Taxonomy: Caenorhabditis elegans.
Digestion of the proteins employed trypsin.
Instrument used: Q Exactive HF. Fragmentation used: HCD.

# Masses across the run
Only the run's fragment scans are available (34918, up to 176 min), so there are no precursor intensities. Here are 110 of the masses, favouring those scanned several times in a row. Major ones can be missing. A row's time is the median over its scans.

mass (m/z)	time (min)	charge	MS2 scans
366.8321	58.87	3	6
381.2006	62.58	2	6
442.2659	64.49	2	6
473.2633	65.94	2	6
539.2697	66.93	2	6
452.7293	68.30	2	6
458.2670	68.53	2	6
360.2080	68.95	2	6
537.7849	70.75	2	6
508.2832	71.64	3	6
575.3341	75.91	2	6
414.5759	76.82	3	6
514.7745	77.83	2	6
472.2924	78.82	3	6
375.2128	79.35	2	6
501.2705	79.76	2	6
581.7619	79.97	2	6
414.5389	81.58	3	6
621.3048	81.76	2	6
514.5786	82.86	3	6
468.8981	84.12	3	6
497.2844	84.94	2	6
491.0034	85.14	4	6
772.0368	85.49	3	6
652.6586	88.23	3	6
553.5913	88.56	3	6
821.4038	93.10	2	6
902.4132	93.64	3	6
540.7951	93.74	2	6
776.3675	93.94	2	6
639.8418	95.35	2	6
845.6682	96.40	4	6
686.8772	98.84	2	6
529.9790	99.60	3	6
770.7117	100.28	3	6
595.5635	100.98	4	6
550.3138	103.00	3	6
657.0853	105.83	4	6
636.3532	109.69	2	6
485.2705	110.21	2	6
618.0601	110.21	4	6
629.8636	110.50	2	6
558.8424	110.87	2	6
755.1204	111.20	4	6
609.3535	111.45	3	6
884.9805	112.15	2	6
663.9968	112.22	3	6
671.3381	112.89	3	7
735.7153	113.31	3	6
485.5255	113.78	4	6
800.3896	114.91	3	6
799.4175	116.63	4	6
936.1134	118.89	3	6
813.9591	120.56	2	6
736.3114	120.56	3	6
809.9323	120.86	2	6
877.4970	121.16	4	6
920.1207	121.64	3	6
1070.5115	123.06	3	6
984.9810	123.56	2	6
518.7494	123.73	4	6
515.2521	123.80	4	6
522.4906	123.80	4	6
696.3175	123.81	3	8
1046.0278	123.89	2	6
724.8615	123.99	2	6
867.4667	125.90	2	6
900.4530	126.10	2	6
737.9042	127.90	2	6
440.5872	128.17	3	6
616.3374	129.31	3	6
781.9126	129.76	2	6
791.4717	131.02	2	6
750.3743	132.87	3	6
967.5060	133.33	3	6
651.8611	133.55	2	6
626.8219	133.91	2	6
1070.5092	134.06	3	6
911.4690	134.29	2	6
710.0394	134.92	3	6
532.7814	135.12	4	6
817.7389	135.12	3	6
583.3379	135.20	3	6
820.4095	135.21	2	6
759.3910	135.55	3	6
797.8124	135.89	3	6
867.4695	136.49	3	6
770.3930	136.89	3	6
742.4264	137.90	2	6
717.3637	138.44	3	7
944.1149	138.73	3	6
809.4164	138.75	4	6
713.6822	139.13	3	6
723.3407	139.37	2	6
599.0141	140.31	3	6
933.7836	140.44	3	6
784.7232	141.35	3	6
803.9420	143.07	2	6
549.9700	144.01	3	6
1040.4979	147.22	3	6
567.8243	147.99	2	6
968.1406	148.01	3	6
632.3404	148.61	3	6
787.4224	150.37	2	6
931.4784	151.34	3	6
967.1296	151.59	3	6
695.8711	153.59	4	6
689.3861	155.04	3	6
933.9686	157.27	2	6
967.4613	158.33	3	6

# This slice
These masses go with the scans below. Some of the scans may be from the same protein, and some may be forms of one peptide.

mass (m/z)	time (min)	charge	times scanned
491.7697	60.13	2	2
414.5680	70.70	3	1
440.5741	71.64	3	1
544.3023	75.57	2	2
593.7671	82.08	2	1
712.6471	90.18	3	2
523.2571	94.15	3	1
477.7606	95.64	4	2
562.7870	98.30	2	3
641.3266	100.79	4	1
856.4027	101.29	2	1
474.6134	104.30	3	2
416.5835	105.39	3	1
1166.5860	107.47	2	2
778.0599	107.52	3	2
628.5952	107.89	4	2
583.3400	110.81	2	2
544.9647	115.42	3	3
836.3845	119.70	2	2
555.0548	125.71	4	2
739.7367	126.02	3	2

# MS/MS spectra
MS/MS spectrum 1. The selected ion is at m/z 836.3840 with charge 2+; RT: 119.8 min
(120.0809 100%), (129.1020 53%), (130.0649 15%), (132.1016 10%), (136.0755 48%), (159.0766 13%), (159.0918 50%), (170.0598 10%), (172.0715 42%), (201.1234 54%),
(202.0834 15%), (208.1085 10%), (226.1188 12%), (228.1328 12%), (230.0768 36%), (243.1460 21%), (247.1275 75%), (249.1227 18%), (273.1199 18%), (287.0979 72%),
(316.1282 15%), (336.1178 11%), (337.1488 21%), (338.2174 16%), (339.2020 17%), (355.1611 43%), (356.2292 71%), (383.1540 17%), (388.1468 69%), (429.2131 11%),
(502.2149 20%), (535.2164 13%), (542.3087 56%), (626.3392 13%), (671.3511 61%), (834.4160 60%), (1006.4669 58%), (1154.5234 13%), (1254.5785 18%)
Fragment annotation:
m/z 132.1016: y1 +I
m/z 247.1275: y2 +D
m/z 243.1460: b2 +KN
m/z 356.2292: b3 +I
m/z 542.3087: b4 +W
m/z 671.3511: b5 +E
m/z 834.4160: b6 +Y
m/z 1006.4669: b8 +GD
m/z 1254.5785: b10 +FT
m/z 502.2149: y5-NH3
m/z 226.1188: b2-NH3
m/z 338.2174: b3-H2O
m/z 339.2020: b3-NH3
m/z 159.0766: int(TG)
m/z 172.0715: int(GN)
m/z 202.0834: int(ND-CO)
m/z 228.1328: int(NI)
m/z 230.0768: int(ND)
m/z 249.1227: int(FT)
m/z 273.1199: int(TGN)
m/z 287.0979: int(GND)
m/z 316.1282: int(WE)
m/z 336.1178: int(YGD)
m/z 388.1468: int(TGND)
m/z 429.2131: int(IWE)
m/z 120.0809: F immonium
m/z 136.0755: Y immonium
m/z 159.0918: W immonium
Best match: KNIWEYGDFTGNDI 99%
Source protein: Staphylococcal nuclease domain-containing protein 1 (tsn-1, Q19328)

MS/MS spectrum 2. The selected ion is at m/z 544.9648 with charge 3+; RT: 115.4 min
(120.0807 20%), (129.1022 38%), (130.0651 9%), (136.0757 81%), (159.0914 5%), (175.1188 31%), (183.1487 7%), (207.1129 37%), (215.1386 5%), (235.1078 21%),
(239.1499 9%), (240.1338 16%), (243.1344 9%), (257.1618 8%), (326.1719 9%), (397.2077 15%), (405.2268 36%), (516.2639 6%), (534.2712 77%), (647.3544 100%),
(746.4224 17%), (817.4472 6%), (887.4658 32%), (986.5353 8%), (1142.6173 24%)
Fragment annotation:
m/z 175.1188: y1 +R
m/z 405.2268: y3 +MV
m/z 534.2712: y4 +E
m/z 647.3544: y5 +I
m/z 746.4224: y6 +V
m/z 1142.6173: y10
m/z 235.1078: b2 +YA
m/z 887.4658: b8
m/z 986.5353: b9 +V
m/z 257.1618: y2-NH3
m/z 516.2639: y4-H2O
m/z 207.1129: a2
m/z 215.1386: int(IE-CO)
m/z 243.1344: int(IE)
m/z 326.1719: int(PID)
m/z 397.2077: int(PIDA)
m/z 136.0757: Y immonium
Best match: YAQKPIDAVIEMVR 99%
Source protein: Staphylococcal nuclease domain-containing protein 1 (tsn-1, Q19328)

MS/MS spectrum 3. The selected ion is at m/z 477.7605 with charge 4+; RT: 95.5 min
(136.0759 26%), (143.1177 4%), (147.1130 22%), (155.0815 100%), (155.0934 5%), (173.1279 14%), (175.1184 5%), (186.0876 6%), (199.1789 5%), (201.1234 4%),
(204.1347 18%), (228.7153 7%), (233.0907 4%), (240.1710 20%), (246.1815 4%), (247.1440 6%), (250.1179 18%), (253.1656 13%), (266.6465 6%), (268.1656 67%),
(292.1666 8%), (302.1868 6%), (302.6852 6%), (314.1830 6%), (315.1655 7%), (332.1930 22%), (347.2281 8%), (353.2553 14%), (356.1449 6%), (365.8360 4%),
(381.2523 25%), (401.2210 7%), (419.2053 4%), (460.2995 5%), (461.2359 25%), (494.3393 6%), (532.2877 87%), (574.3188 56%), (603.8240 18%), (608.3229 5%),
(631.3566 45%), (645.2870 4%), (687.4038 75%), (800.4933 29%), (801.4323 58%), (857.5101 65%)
Fragment annotation:
m/z 147.1130: y1 +K
m/z 246.1815: y2 +V
m/z 347.2281: y3 +T
m/z 801.4323: y7
m/z 401.2210: y7++
m/z 603.8240: y10++ +NYK
m/z 532.2877: b4
m/z 266.6465: b4++
m/z 631.3566: b5 +V
m/z 253.1656: b2-NH3
m/z 356.1449: int(PEE)
m/z 419.2053: int(RFD)
m/z 136.0759: Y immonium
Best match: LRFDVANYKPEEVTVK 90%
Source protein: SHSP domain-containing protein (hsp-25, Q17849)

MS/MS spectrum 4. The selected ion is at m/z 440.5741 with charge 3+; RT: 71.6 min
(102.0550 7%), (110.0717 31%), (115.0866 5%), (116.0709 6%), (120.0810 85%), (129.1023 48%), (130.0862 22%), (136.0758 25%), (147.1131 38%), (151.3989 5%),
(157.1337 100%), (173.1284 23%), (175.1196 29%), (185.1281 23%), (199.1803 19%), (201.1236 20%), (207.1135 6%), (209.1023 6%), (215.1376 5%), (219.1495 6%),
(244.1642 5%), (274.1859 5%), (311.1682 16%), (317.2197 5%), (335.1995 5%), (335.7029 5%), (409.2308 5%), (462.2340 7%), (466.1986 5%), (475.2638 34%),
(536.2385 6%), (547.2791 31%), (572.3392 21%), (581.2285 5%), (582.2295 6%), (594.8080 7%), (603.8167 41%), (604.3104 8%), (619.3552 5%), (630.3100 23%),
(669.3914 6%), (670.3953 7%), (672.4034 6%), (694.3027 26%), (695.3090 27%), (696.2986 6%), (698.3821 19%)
Fragment annotation:
m/z 175.1196: y1 +R
m/z 274.1859: y2 +V
m/z 475.2638: y4 +SN
m/z 547.2791: y9++
m/z 603.8167: y10++ +I
m/z 698.3821: b6
m/z 594.8080: y10-H2O++
m/z 199.1803: a2
m/z 670.3953: a6
m/z 102.0550: E immonium
m/z 120.0810: F immonium
Best match: IIREEGFSNVR 99%
Source protein: 2-methoxy-6-polyprenyl-1,4-benzoquinol methylase, mitochondrial (coq-5, P34666)

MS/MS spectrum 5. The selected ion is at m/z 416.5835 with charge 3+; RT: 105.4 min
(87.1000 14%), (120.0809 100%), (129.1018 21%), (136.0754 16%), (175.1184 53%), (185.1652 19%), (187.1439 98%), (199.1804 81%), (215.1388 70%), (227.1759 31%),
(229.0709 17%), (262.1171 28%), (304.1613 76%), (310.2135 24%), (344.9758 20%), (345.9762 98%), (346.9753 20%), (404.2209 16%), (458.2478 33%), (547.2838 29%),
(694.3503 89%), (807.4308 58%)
Fragment annotation:
m/z 175.1184: y1 +R
m/z 304.1613: y2 +E
m/z 547.2838: y4 +KD
m/z 694.3503: y5 +F
m/z 807.4308: y6 +I
m/z 404.2209: y6++
m/z 227.1759: b2 +LL
m/z 310.2135: b3-H2O
m/z 199.1804: a2
m/z 187.1439: int(LT-CO)
m/z 215.1388: int(LT)
m/z 120.0809: F immonium
Best match: LLTLIFKDER 99%
Source protein: COP9 signalosome complex subunit 4 (csn-4, Q9N359)

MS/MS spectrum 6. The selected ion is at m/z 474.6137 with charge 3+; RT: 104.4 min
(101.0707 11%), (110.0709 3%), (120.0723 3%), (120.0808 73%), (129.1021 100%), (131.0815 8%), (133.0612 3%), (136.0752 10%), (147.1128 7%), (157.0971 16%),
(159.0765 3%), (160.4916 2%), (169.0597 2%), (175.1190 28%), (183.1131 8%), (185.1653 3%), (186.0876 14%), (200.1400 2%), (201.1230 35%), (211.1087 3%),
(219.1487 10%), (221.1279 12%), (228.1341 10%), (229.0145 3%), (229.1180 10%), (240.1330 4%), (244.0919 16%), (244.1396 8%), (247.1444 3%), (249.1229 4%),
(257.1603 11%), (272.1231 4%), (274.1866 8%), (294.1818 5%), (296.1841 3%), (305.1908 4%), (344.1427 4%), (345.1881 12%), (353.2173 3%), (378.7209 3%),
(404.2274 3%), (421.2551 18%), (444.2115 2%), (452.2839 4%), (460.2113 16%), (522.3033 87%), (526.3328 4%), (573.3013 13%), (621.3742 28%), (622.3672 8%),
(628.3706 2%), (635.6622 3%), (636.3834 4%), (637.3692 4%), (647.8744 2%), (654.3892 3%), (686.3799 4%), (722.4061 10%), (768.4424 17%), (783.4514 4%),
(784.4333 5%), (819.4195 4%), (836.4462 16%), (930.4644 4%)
Fragment annotation:
m/z 175.1190: y1 +R
m/z 274.1866: y2 +V
m/z 421.2551: y3 +F
m/z 522.3033: y4 +T
m/z 621.3742: y5 +V
m/z 768.4424: y6 +F
m/z 257.1603: b2 +QK
m/z 526.3328: b5 +LVG
m/z 654.3892: b6 +Q
m/z 404.2274: y3-NH3
m/z 240.1330: b2-NH3
m/z 120.0808: b2-H2O++
m/z 353.2173: b3-NH3
m/z 452.2839: b4-NH3
m/z 636.3834: b6-H2O
m/z 637.3692: b6-NH3
m/z 783.4514: b7-H2O
m/z 784.4333: b7-NH3
m/z 101.0707: a1
m/z 129.1021: int(VG-CO)
m/z 157.0971: int(VG)
m/z 183.1131: int(VT-H2O)
m/z 186.0876: int(GQ)
m/z 201.1230: int(VT)
m/z 219.1487: int(FV-CO)
m/z 221.1279: int(TF-CO)
m/z 247.1444: int(FV)
m/z 249.1229: int(TF)
Best match: QKLVGQFVTFVR 99%
Source protein: Staphylococcal nuclease domain-containing protein 1 (tsn-1, Q19328)

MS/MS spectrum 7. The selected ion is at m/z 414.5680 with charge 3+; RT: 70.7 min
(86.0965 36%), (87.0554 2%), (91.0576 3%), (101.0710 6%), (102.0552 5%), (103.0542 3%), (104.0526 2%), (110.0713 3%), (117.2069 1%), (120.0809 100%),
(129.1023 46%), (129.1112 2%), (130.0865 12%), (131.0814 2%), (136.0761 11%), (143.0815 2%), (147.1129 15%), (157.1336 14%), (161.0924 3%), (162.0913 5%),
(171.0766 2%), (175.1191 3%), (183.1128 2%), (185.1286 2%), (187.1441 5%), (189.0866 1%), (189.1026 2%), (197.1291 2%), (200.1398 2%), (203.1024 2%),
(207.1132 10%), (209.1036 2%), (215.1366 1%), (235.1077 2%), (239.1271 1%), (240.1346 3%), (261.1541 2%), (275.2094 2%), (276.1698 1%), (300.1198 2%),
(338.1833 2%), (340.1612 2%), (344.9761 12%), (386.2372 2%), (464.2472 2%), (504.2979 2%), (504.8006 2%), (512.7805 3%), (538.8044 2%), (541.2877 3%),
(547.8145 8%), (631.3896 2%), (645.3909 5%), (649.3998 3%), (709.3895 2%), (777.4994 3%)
Fragment annotation:
m/z 147.1129: y1 +K
m/z 275.2094: y2 +K
m/z 649.3998: y5 +FNL
m/z 777.4994: y6 +K
m/z 504.2979: y8++ +TE
m/z 547.8145: y9++ +S
m/z 235.1077: b2 +FS
m/z 129.1023: y1-H2O
m/z 130.0865: y1-NH3
m/z 538.8044: y9-H2O++
m/z 207.1132: a2
m/z 161.0924: int(ST-CO)
m/z 171.0766: int(ST-H2O)
m/z 189.0866: int(ST)
m/z 276.1698: int(KF)
m/z 86.0965: L/I immonium
m/z 87.0554: N immonium
m/z 102.0552: E immonium
m/z 120.0809: F immonium
m/z 504.8006: y8++ isotope
Best match: FSTEKFNLKK 99%
Source protein: Large ribosomal subunit protein eL28 (rpl-28, Q21930)

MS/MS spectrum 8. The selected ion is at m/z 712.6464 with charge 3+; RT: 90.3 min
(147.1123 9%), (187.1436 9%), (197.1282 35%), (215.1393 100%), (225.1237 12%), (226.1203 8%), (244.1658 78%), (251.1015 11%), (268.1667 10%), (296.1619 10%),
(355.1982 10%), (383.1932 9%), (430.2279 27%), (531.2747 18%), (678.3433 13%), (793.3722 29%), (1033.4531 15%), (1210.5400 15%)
Fragment annotation:
m/z 147.1123: y1 +K
m/z 244.1658: y2 +P
m/z 430.2279: y4 +GE
m/z 531.2747: y5 +T
m/z 678.3433: y6 +F
m/z 793.3722: y7 +D
m/z 355.1982: y3-H2O
m/z 225.1237: b2-H2O
m/z 296.1619: b3-H2O
m/z 383.1932: b4-H2O
m/z 1033.4531: b9-H2O
m/z 215.1393: a2
m/z 251.1015: int(SY)
Best match: ELASYDKEDYEDFTGEPK 90%
Source protein: Uncharacterized protein (CELE_F40A3.6, O16266)

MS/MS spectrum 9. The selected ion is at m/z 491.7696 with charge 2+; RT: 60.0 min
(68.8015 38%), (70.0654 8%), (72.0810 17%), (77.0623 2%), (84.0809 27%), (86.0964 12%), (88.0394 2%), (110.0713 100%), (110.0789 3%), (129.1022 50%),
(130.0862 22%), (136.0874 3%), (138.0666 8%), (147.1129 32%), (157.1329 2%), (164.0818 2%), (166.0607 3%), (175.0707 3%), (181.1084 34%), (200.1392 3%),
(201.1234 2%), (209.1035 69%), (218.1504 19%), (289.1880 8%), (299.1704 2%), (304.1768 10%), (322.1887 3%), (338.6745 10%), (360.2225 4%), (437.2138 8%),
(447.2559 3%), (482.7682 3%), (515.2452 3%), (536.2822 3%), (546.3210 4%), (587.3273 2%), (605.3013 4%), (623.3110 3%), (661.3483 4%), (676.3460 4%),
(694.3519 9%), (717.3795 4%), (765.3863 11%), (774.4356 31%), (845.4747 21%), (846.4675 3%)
Fragment annotation:
m/z 147.1129: y1 +K
m/z 218.1504: y2 +A
m/z 289.1880: y3 +A
m/z 360.2225: y4 +A
m/z 447.2559: y5 +S
m/z 546.3210: y6 +V
m/z 661.3483: y7 +D
m/z 774.4356: y8 +I
m/z 845.4747: y9 +A
m/z 209.1035: b2 +HA
m/z 322.1887: b3 +I
m/z 437.2138: b4 +D
m/z 536.2822: b5 +V
m/z 623.3110: b6 +S
m/z 694.3519: b7 +A
m/z 765.3863: b8 +A
m/z 129.1022: y1-H2O
m/z 130.0862: y1-NH3
m/z 200.1392: y2-H2O
m/z 201.1234: y2-NH3
m/z 304.1768: b3-H2O
m/z 605.3013: b6-H2O
m/z 676.3460: b7-H2O
m/z 338.6745: b7-H2O++
m/z 181.1084: a2
m/z 482.7682: parent-H2O++
m/z 72.0810: V immonium
m/z 84.0809: K-NH3 immonium
m/z 86.0964: L/I immonium
m/z 88.0394: D immonium
m/z 110.0713: H immonium
Best match: HAIDVSAAAK 99%
Source protein: Large ribosomal subunit protein eL28 (rpl-28, Q21930)

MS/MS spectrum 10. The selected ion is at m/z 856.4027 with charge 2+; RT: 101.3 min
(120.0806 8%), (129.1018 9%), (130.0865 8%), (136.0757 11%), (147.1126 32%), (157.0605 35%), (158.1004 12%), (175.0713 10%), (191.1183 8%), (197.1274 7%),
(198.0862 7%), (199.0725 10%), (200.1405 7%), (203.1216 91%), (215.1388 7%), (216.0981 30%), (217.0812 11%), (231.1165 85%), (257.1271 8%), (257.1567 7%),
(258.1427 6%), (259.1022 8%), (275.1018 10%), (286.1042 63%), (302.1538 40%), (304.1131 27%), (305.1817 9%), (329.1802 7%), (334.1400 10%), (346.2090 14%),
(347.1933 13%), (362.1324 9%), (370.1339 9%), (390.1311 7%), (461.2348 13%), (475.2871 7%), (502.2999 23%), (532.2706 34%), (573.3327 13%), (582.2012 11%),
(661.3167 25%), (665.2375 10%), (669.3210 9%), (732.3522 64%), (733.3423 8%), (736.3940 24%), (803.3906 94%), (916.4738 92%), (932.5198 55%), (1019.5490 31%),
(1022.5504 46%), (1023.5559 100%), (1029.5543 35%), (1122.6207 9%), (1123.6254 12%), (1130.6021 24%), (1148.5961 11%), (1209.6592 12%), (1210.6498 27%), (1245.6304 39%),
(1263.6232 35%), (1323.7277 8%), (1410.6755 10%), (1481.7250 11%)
Fragment annotation:
m/z 147.1126: y1 +K
m/z 347.1933: y3 +AE
m/z 461.2348: y4 +N
m/z 532.2706: y5 +A
m/z 661.3167: y6 +E
m/z 732.3522: y7 +A
m/z 803.3906: y8 +A
m/z 916.4738: y9 +L
m/z 1029.5543: y10 +L
m/z 1130.6021: y11 +T
m/z 1245.6304: y12 +D
m/z 175.0713: b2 +SS
m/z 304.1131: b3 +E
m/z 582.2012: b5 +YD
m/z 129.1018: y1-H2O
m/z 130.0865: y1-NH3
m/z 258.1427: y2-H2O
m/z 329.1802: y3-H2O
m/z 157.0605: b2-H2O
m/z 286.1042: b3-H2O
m/z 665.2375: b6-H2O
m/z 197.1274: int(TL-H2O)
m/z 199.0725: int(SE-H2O)
m/z 215.1388: int(TL)
m/z 217.0812: int(SE)
m/z 136.0757: Y immonium
Best match: SSEYDTLLAAEANAEK 99%
Source protein: Staphylococcal nuclease domain-containing protein 1 (tsn-1, Q19328)
Likely interfering peptide: MVAFDESPVYAGVAQK/2 at m/z 856.42, with b2 231.1165, b3 302.1538, y3 346.2090, y5 502.2999, y6 573.3327, y7 736.3940, y9 932.5198, y10 1019.5490, y11 1148.5961, y12 1263.6232, y14 1481.7250

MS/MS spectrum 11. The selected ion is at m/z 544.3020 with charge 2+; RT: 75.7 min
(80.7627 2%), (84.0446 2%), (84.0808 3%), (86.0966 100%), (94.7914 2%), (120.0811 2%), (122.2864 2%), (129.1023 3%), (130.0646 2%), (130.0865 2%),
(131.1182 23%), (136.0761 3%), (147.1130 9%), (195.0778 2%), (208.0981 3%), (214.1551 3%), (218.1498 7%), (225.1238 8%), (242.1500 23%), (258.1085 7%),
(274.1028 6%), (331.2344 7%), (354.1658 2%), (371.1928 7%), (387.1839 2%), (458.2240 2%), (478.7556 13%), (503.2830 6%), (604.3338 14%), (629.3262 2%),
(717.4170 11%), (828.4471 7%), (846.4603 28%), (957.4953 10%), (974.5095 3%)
Fragment annotation:
m/z 147.1130: y1 +K
m/z 218.1498: y2 +A
m/z 331.2344: y3 +L
m/z 503.2830: y5 +GD
m/z 604.3338: y6 +T
m/z 717.4170: y7 +I
m/z 846.4603: y8 +E
m/z 974.5095: y9 +Q
m/z 242.1500: b2 +IQ
m/z 371.1928: b3 +E
m/z 129.1023: y1-H2O
m/z 130.0865: y1-NH3
m/z 828.4471: y8-H2O
m/z 957.4953: y9-NH3
m/z 478.7556: y9-H2O++
m/z 225.1238: b2-NH3
m/z 354.1658: b3-NH3
m/z 214.1551: a2
m/z 258.1085: int(QE)
m/z 274.1028: int(TGD)
m/z 84.0446: E-H2O immonium
m/z 84.0808: K-NH3 immonium
m/z 86.0966: L/I immonium
Best match: IQEITGDLAK 99%
Source protein: Staphylococcal nuclease domain-containing protein 1 (tsn-1, Q19328)

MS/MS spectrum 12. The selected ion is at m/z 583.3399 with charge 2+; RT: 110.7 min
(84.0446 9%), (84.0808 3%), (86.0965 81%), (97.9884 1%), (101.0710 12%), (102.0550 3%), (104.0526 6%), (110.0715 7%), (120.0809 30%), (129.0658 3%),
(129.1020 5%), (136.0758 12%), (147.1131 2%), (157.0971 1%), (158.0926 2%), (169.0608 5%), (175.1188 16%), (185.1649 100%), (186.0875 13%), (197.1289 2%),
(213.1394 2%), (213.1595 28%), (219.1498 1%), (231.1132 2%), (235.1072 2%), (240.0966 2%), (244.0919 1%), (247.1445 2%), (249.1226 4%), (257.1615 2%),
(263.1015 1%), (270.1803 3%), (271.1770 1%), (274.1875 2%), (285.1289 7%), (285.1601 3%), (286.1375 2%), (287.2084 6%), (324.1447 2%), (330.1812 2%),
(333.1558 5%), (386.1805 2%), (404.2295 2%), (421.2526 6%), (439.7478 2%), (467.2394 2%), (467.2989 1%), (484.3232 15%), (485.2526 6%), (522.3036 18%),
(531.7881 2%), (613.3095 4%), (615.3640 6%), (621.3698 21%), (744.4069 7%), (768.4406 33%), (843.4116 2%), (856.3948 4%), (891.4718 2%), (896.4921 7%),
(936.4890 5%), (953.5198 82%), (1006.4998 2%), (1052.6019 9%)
Relative to scan 6, this peptide measures about 256.15 Da lighter. Shared peaks include that scan's y1, y2, y3, y4, y5 and y6. Moved by the same mass: scan 6's b5 to 270.1803 (b3 here).
Fragment annotation:
m/z 175.1188: y1 +R
m/z 274.1875: y2 +V
m/z 421.2526: y3 +F
m/z 522.3036: y4 +T
m/z 621.3698: y5 +V
m/z 768.4406: y6 +F
m/z 896.4921: y7 +Q
m/z 953.5198: y8 +G
m/z 213.1595: b2 +LV
m/z 270.1803: b3 +G
m/z 158.0926: y1-NH3
m/z 257.1615: y2-NH3
m/z 404.2295: y3-NH3
m/z 439.7478: y7-H2O++
m/z 936.4890: y8-NH3
m/z 185.1649: a2
m/z 129.1020: int(VG-CO)
m/z 157.0971: int(VG)
m/z 186.0875: int(GQ)
m/z 219.1498: int(FV-CO)
m/z 231.1132: int(TF-H2O)
m/z 247.1445: int(FV)
m/z 249.1226: int(TF)
m/z 333.1558: int(GQF)
m/z 84.0446: Q-NH3 immonium
m/z 86.0965: L/I immonium
m/z 101.0710: Q immonium
m/z 120.0809: F immonium
Best match: LVGQFVTFVR 99%
Source protein: Staphylococcal nuclease domain-containing protein 1 (tsn-1, Q19328)
Likely interfering peptide: HFTVQQDFEMPVIR/3 at m/z 582.96, with b3 386.1805, y4 484.3232, b4 485.2526, b5 613.3095, y5 615.3640, y6 744.4069, b7 856.3948, y7 891.4718, y8 1006.4998

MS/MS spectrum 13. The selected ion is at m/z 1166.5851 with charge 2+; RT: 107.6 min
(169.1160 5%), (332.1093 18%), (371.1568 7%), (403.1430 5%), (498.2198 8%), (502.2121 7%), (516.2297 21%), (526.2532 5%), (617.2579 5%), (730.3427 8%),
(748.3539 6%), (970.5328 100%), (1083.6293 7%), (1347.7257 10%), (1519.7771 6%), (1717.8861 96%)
Fragment annotation:
m/z 970.5328: y9
m/z 1083.6293: y10 +I
m/z 1347.7257: y12 +YT
m/z 1519.7771: y14 +GD
m/z 1717.8861: y16 +PT
m/z 516.2297: b5
m/z 498.2198: b5-H2O
m/z 332.1093: int(SED)
m/z 371.1568: int(PTGD)
Best match: LASEDVPTGDYTIPLGQAETVR 90%
Source protein: 2-oxoisovalerate dehydrogenase subunit beta, mitochondrial (bckd-1b, Q93619)

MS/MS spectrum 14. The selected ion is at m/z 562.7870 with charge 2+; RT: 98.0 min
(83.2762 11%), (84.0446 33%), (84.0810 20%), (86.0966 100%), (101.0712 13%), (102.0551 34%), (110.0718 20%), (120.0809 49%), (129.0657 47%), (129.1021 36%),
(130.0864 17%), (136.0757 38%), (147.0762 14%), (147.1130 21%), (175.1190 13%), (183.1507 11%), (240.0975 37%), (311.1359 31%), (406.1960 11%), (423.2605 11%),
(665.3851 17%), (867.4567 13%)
Fragment annotation: none made
Best match: no peptide assigned

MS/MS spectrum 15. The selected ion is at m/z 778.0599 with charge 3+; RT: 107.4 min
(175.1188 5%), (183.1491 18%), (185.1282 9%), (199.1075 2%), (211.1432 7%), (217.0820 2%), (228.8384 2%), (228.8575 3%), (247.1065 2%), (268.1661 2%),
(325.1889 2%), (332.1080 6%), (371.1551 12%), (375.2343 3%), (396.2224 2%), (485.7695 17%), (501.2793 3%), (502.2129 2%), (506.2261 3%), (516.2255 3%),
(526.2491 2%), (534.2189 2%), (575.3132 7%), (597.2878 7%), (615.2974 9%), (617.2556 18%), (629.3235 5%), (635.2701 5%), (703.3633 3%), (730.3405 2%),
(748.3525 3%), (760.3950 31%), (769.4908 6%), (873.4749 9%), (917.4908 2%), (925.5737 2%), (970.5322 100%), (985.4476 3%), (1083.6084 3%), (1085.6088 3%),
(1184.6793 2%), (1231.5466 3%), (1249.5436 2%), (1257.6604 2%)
Same neutral mass as scan 13, at another charge and at about the same time. Shared peaks include scan 13's b5, y9 and y10.
Fragment annotation:
m/z 175.1188: y1 +R
m/z 375.2343: y3 +TV
m/z 575.3132: y5 +AE
m/z 703.3633: y6 +Q
m/z 760.3950: y7 +G
m/z 873.4749: y8 +L
m/z 970.5322: y9 +P
m/z 485.7695: y9++
m/z 1083.6084: y10 +I
m/z 185.1282: b2 +LA
m/z 516.2255: b5 +SED
m/z 615.2974: b6 +V
m/z 985.4476: b10
m/z 1249.5436: b12 +YT
m/z 597.2878: b6-H2O
m/z 1231.5466: b12-H2O
m/z 183.1491: int(IP-CO)
m/z 199.1075: int(PT)
m/z 211.1432: int(IP)
m/z 217.0820: int(SE)
m/z 268.1661: int(PLG)
m/z 332.1080: int(SED)
m/z 371.1551: int(PTGD)
m/z 396.2224: int(PLGQ)
m/z 534.2189: int(PTGDY)
m/z 635.2701: int(PTGDYT)
Best match: LASEDVPTGDYTIPLGQAETVR 99%
Source protein: 2-oxoisovalerate dehydrogenase subunit beta, mitochondrial (bckd-1b, Q93619)

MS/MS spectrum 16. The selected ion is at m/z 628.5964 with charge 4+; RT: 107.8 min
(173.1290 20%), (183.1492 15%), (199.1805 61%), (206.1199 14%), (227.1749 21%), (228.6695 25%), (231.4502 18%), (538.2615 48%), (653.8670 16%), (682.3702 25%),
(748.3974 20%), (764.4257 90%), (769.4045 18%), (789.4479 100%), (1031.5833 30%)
Fragment annotation:
m/z 789.4479: y7
m/z 1031.5833: y9 +EI
m/z 653.8670: y12++ +FGA
m/z 682.3702: y13++ +G
m/z 769.4045: y15++ +SS
m/z 227.1749: b2 +LI
m/z 764.4257: b7
m/z 199.1805: a2
Best match: LIVTHEAPISSGFGAEIASTVQKR 90%
Source protein: 2-oxoisovalerate dehydrogenase subunit beta, mitochondrial (bckd-1b, Q93619)

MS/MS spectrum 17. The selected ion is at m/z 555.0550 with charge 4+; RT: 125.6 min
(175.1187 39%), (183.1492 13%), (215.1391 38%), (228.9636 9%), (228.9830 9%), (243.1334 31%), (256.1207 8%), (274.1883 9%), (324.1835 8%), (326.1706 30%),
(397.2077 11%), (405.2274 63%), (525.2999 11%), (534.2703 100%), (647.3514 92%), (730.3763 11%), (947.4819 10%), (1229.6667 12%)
Compared with scan 2, this peptide measures about 584.32 Da heavier. The peaks in common include that scan's y1, y3, y4 and y5.
Fragment annotation:
m/z 175.1187: y1 +R
m/z 274.1883: y2 +V
m/z 405.2274: y3 +M
m/z 534.2703: y4 +E
m/z 647.3514: y5 +I
m/z 324.1835: y5++
m/z 243.1334: b2 +EL
m/z 947.4819: b8
m/z 730.3763: b6-H2O
m/z 215.1391: a2
m/z 326.1706: int(PID)
m/z 397.2077: int(PIDA)
Best match: ELVDKYAQKPIDAVIEMVR 90%
Source protein: Staphylococcal nuclease domain-containing protein 1 (tsn-1, Q19328)

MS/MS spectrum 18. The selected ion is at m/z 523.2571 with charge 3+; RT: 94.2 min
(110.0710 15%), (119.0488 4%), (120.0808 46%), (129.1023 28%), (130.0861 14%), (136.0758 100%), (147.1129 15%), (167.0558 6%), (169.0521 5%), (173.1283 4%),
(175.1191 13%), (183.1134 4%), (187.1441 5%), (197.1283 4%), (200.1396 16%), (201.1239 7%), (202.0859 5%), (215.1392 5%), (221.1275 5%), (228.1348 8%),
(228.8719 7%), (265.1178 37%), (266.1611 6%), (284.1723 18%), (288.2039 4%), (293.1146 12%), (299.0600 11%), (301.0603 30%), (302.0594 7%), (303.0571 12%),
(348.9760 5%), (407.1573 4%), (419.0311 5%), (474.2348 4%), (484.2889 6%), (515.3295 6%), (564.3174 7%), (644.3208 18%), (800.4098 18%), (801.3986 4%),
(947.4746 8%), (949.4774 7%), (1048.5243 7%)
Fragment annotation:
m/z 147.1129: y1 +K
m/z 284.1723: y2 +H
m/z 484.2889: y4 +SI
m/z 644.3208: y5 +C(cam)
m/z 800.4098: y7 +GV
m/z 947.4746: y8 +F
m/z 1048.5243: y9 +T
m/z 293.1146: b2 +YE
m/z 407.1573: b3 +N
m/z 129.1023: y1-H2O
m/z 130.0861: y1-NH3
m/z 266.1611: y2-H2O
m/z 265.1178: a2
m/z 173.1283: int(SI-CO)
m/z 183.1134: int(SI-H2O)
m/z 187.1441: int(LT-CO)
m/z 197.1283: int(LT-H2O)
m/z 200.1396: int(NL-CO)
m/z 201.1239: int(SI)
m/z 215.1392: int(LT)
m/z 228.1348: int(NL)
m/z 110.0710: H immonium
m/z 120.0808: F immonium
m/z 136.0758: Y immonium
Best match: YENLTFGVC(cam)SIHK 99%
Source protein: 2-methoxy-6-polyprenyl-1,4-benzoquinol methylase, mitochondrial (coq-5, P34666)

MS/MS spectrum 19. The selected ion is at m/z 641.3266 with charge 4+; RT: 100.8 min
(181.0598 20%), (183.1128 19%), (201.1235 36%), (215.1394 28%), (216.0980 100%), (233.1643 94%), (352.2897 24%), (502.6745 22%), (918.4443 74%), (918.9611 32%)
Fragment annotation:
m/z 918.4443: y16++
m/z 216.0980: b2 +SQ
m/z 201.1235: y2-NH3
Best match: SQEVAVIFAQDTDHKAQYEALAK 60%
Source protein: COP9 signalosome complex subunit 4 (csn-4, Q9N359), if the peptide is right

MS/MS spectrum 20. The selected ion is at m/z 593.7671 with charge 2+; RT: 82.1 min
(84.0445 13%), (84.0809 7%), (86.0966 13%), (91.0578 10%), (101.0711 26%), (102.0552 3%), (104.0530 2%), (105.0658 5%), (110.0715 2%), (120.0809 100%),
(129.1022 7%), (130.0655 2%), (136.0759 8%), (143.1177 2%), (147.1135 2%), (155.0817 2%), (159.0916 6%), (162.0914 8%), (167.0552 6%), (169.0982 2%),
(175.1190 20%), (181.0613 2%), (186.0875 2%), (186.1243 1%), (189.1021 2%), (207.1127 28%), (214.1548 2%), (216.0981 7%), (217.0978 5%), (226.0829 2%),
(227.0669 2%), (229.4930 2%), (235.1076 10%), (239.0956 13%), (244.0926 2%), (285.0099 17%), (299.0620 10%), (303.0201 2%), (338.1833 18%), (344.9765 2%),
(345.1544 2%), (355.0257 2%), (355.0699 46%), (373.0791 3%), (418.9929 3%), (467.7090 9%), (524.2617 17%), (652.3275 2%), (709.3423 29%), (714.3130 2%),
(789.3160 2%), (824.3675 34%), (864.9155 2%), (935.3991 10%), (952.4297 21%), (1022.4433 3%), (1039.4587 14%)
Fragment annotation:
m/z 175.1190: y1 +R
m/z 338.1833: y2 +Y
m/z 524.2617: y3 +W
m/z 709.3423: y5 +GQ
m/z 824.3675: y6 +D
m/z 952.4297: y7 +Q
m/z 1039.4587: y8 +S
m/z 235.1076: b2 +FS
m/z 935.3991: y7-NH3
m/z 467.7090: y7-H2O++
m/z 217.0978: b2-H2O
m/z 345.1544: b3-H2O
m/z 207.1127: a2
m/z 186.0875: int(GQ)
m/z 216.0981: int(SQ)
m/z 244.0926: int(QD)
m/z 84.0445: Q-NH3 immonium
m/z 101.0711: Q immonium
m/z 120.0809: F immonium
m/z 136.0759: Y immonium
m/z 159.0916: W immonium
Best match: FSQDGQWYR 99%
Source protein: Staphylococcal nuclease domain-containing protein 1 (tsn-1, Q19328)

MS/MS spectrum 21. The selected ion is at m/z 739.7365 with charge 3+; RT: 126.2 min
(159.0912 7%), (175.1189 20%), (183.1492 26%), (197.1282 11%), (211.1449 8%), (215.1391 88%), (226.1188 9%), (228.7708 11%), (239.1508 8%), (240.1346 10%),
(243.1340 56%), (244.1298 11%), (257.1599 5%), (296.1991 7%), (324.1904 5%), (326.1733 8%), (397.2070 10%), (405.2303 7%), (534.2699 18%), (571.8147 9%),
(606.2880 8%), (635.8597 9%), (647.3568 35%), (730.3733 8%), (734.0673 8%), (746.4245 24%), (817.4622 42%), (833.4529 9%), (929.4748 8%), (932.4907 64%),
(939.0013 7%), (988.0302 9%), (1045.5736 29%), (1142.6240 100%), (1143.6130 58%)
Same neutral mass as scan 17, in a different charge state. Recurring here: that scan's b2, y1, y3, y4 and y5.
Fragment annotation:
m/z 175.1189: y1 +R
m/z 405.2303: y3 +MV
m/z 534.2699: y4 +E
m/z 647.3568: y5 +I
m/z 746.4245: y6 +V
m/z 817.4622: y7 +A
m/z 932.4907: y8 +D
m/z 1045.5736: y9 +I
m/z 1142.6240: y10 +P
m/z 571.8147: y10++
m/z 635.8597: y11++ +K
m/z 988.0302: y17++
m/z 243.1340: b2 +EL
m/z 257.1599: y2-NH3
m/z 324.1904: b3-H2O
m/z 730.3733: b6-H2O
m/z 929.4748: b8-H2O
m/z 833.4529: b15-H2O++
m/z 215.1391: a2
m/z 734.0673: parent-NH3+++
m/z 183.1492: int(PI-CO)
m/z 211.1449: int(PI)
m/z 244.1298: int(DK)
m/z 326.1733: int(PID)
m/z 397.2070: int(PIDA)
Best match: ELVDKYAQKPIDAVIEMVR 99%
Source protein: Staphylococcal nuclease domain-containing protein 1 (tsn-1, Q19328)

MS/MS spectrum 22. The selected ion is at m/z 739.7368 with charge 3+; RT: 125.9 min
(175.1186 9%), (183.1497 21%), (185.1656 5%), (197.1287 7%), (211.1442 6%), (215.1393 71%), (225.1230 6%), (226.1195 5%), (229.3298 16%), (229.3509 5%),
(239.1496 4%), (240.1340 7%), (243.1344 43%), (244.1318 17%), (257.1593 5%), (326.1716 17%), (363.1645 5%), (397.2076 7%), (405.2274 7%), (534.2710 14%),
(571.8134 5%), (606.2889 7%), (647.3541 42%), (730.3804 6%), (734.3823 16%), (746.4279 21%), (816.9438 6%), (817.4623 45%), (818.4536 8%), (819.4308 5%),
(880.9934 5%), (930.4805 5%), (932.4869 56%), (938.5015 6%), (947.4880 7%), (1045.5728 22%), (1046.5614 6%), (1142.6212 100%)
The same precursor as scan 21 and at about the same time. The peaks in common include that scan's y4, y5, y6, y7, y8, y9, y10 and y10++.
Fragment annotation:
m/z 175.1186: y1 +R
m/z 405.2274: y3 +MV
m/z 534.2710: y4 +E
m/z 647.3541: y5 +I
m/z 746.4279: y6 +V
m/z 817.4623: y7 +A
m/z 932.4869: y8 +D
m/z 1045.5728: y9 +I
m/z 1142.6212: y10 +P
m/z 571.8134: y10++
m/z 816.9438: y14++
m/z 880.9934: y15++ +K
m/z 938.5015: y16++ +D
m/z 243.1344: b2 +EL
m/z 819.4308: b7
m/z 947.4880: b8 +Q
m/z 257.1593: y2-NH3
m/z 225.1230: b2-H2O
m/z 730.3804: b6-H2O
m/z 215.1393: a2
m/z 183.1497: int(PI-CO)
m/z 211.1442: int(PI)
m/z 244.1318: int(DK)
m/z 326.1716: int(PID)
m/z 363.1645: int(YAQ)
m/z 397.2076: int(PIDA)
Best match: ELVDKYAQKPIDAVIEMVR 99%
Source protein: Staphylococcal nuclease domain-containing protein 1 (tsn-1, Q19328)

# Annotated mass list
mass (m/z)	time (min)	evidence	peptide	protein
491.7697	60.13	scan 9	HAIDVSAAAK	rpl-28
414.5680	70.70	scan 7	FSTEKFNLKK	rpl-28
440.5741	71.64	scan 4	IIREEGFSNVR	coq-5
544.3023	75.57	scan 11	IQEITGDLAK	tsn-1
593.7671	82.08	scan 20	FSQDGQWYR	tsn-1
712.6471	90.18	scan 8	ELASYDKEDYEDFTGEPK	Uncharacterized protein (O16266)
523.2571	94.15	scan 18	YENLTFGVC(cam)SIHK	coq-5
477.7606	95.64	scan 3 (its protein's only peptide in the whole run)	LRFDVANYKPEEVTVK	hsp-25 (rests on one peptide)
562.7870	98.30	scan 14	no label	-
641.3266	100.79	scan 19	SQEVAVIFAQDTDHKAQYEALAK (uncertain)	csn-4, if the peptide is right
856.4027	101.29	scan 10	SSEYDTLLAAEANAEK	tsn-1
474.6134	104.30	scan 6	QKLVGQFVTFVR	tsn-1
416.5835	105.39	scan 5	LLTLIFKDER	csn-4
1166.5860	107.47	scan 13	LASEDVPTGDYTIPLGQAETVR	bckd-1b
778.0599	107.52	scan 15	LASEDVPTGDYTIPLGQAETVR	bckd-1b
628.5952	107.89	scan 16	LIVTHEAPISSGFGAEIASTVQKR	bckd-1b
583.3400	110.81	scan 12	LVGQFVTFVR	tsn-1
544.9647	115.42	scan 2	YAQKPIDAVIEMVR	tsn-1
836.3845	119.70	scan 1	KNIWEYGDFTGNDI	tsn-1
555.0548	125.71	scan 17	ELVDKYAQKPIDAVIEMVR	tsn-1
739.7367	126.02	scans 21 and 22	ELVDKYAQKPIDAVIEMVR	tsn-1

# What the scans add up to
- Scans 1, 2, 6, 10, 11, 12, 17, 20, 21 and 22: 8 peptides of Staphylococcal nuclease domain-containing protein 1 (tsn-1, Q19328). These scans cover residues 89-100, 185-203, 469-484, 503-512, 751-759 and 901-914 of its 914 residues.
- Scans 4 and 18: 2 peptides of 2-methoxy-6-polyprenyl-1,4-benzoquinol methylase, mitochondrial (coq-5, P34666). These scans cover residues 256-279 of its 285 residues.
- Scans 7 and 9: 2 peptides of Large ribosomal subunit protein eL28 (rpl-28, Q21930). These scans cover residues 27-36 and 49-58 of its 126 residues.
- Scans 13, 15 and 16: 2 peptides of 2-oxoisovalerate dehydrogenase subunit beta, mitochondrial (bckd-1b, Q93619). These scans cover residues 220-241 and 299-322 of its 366 residues.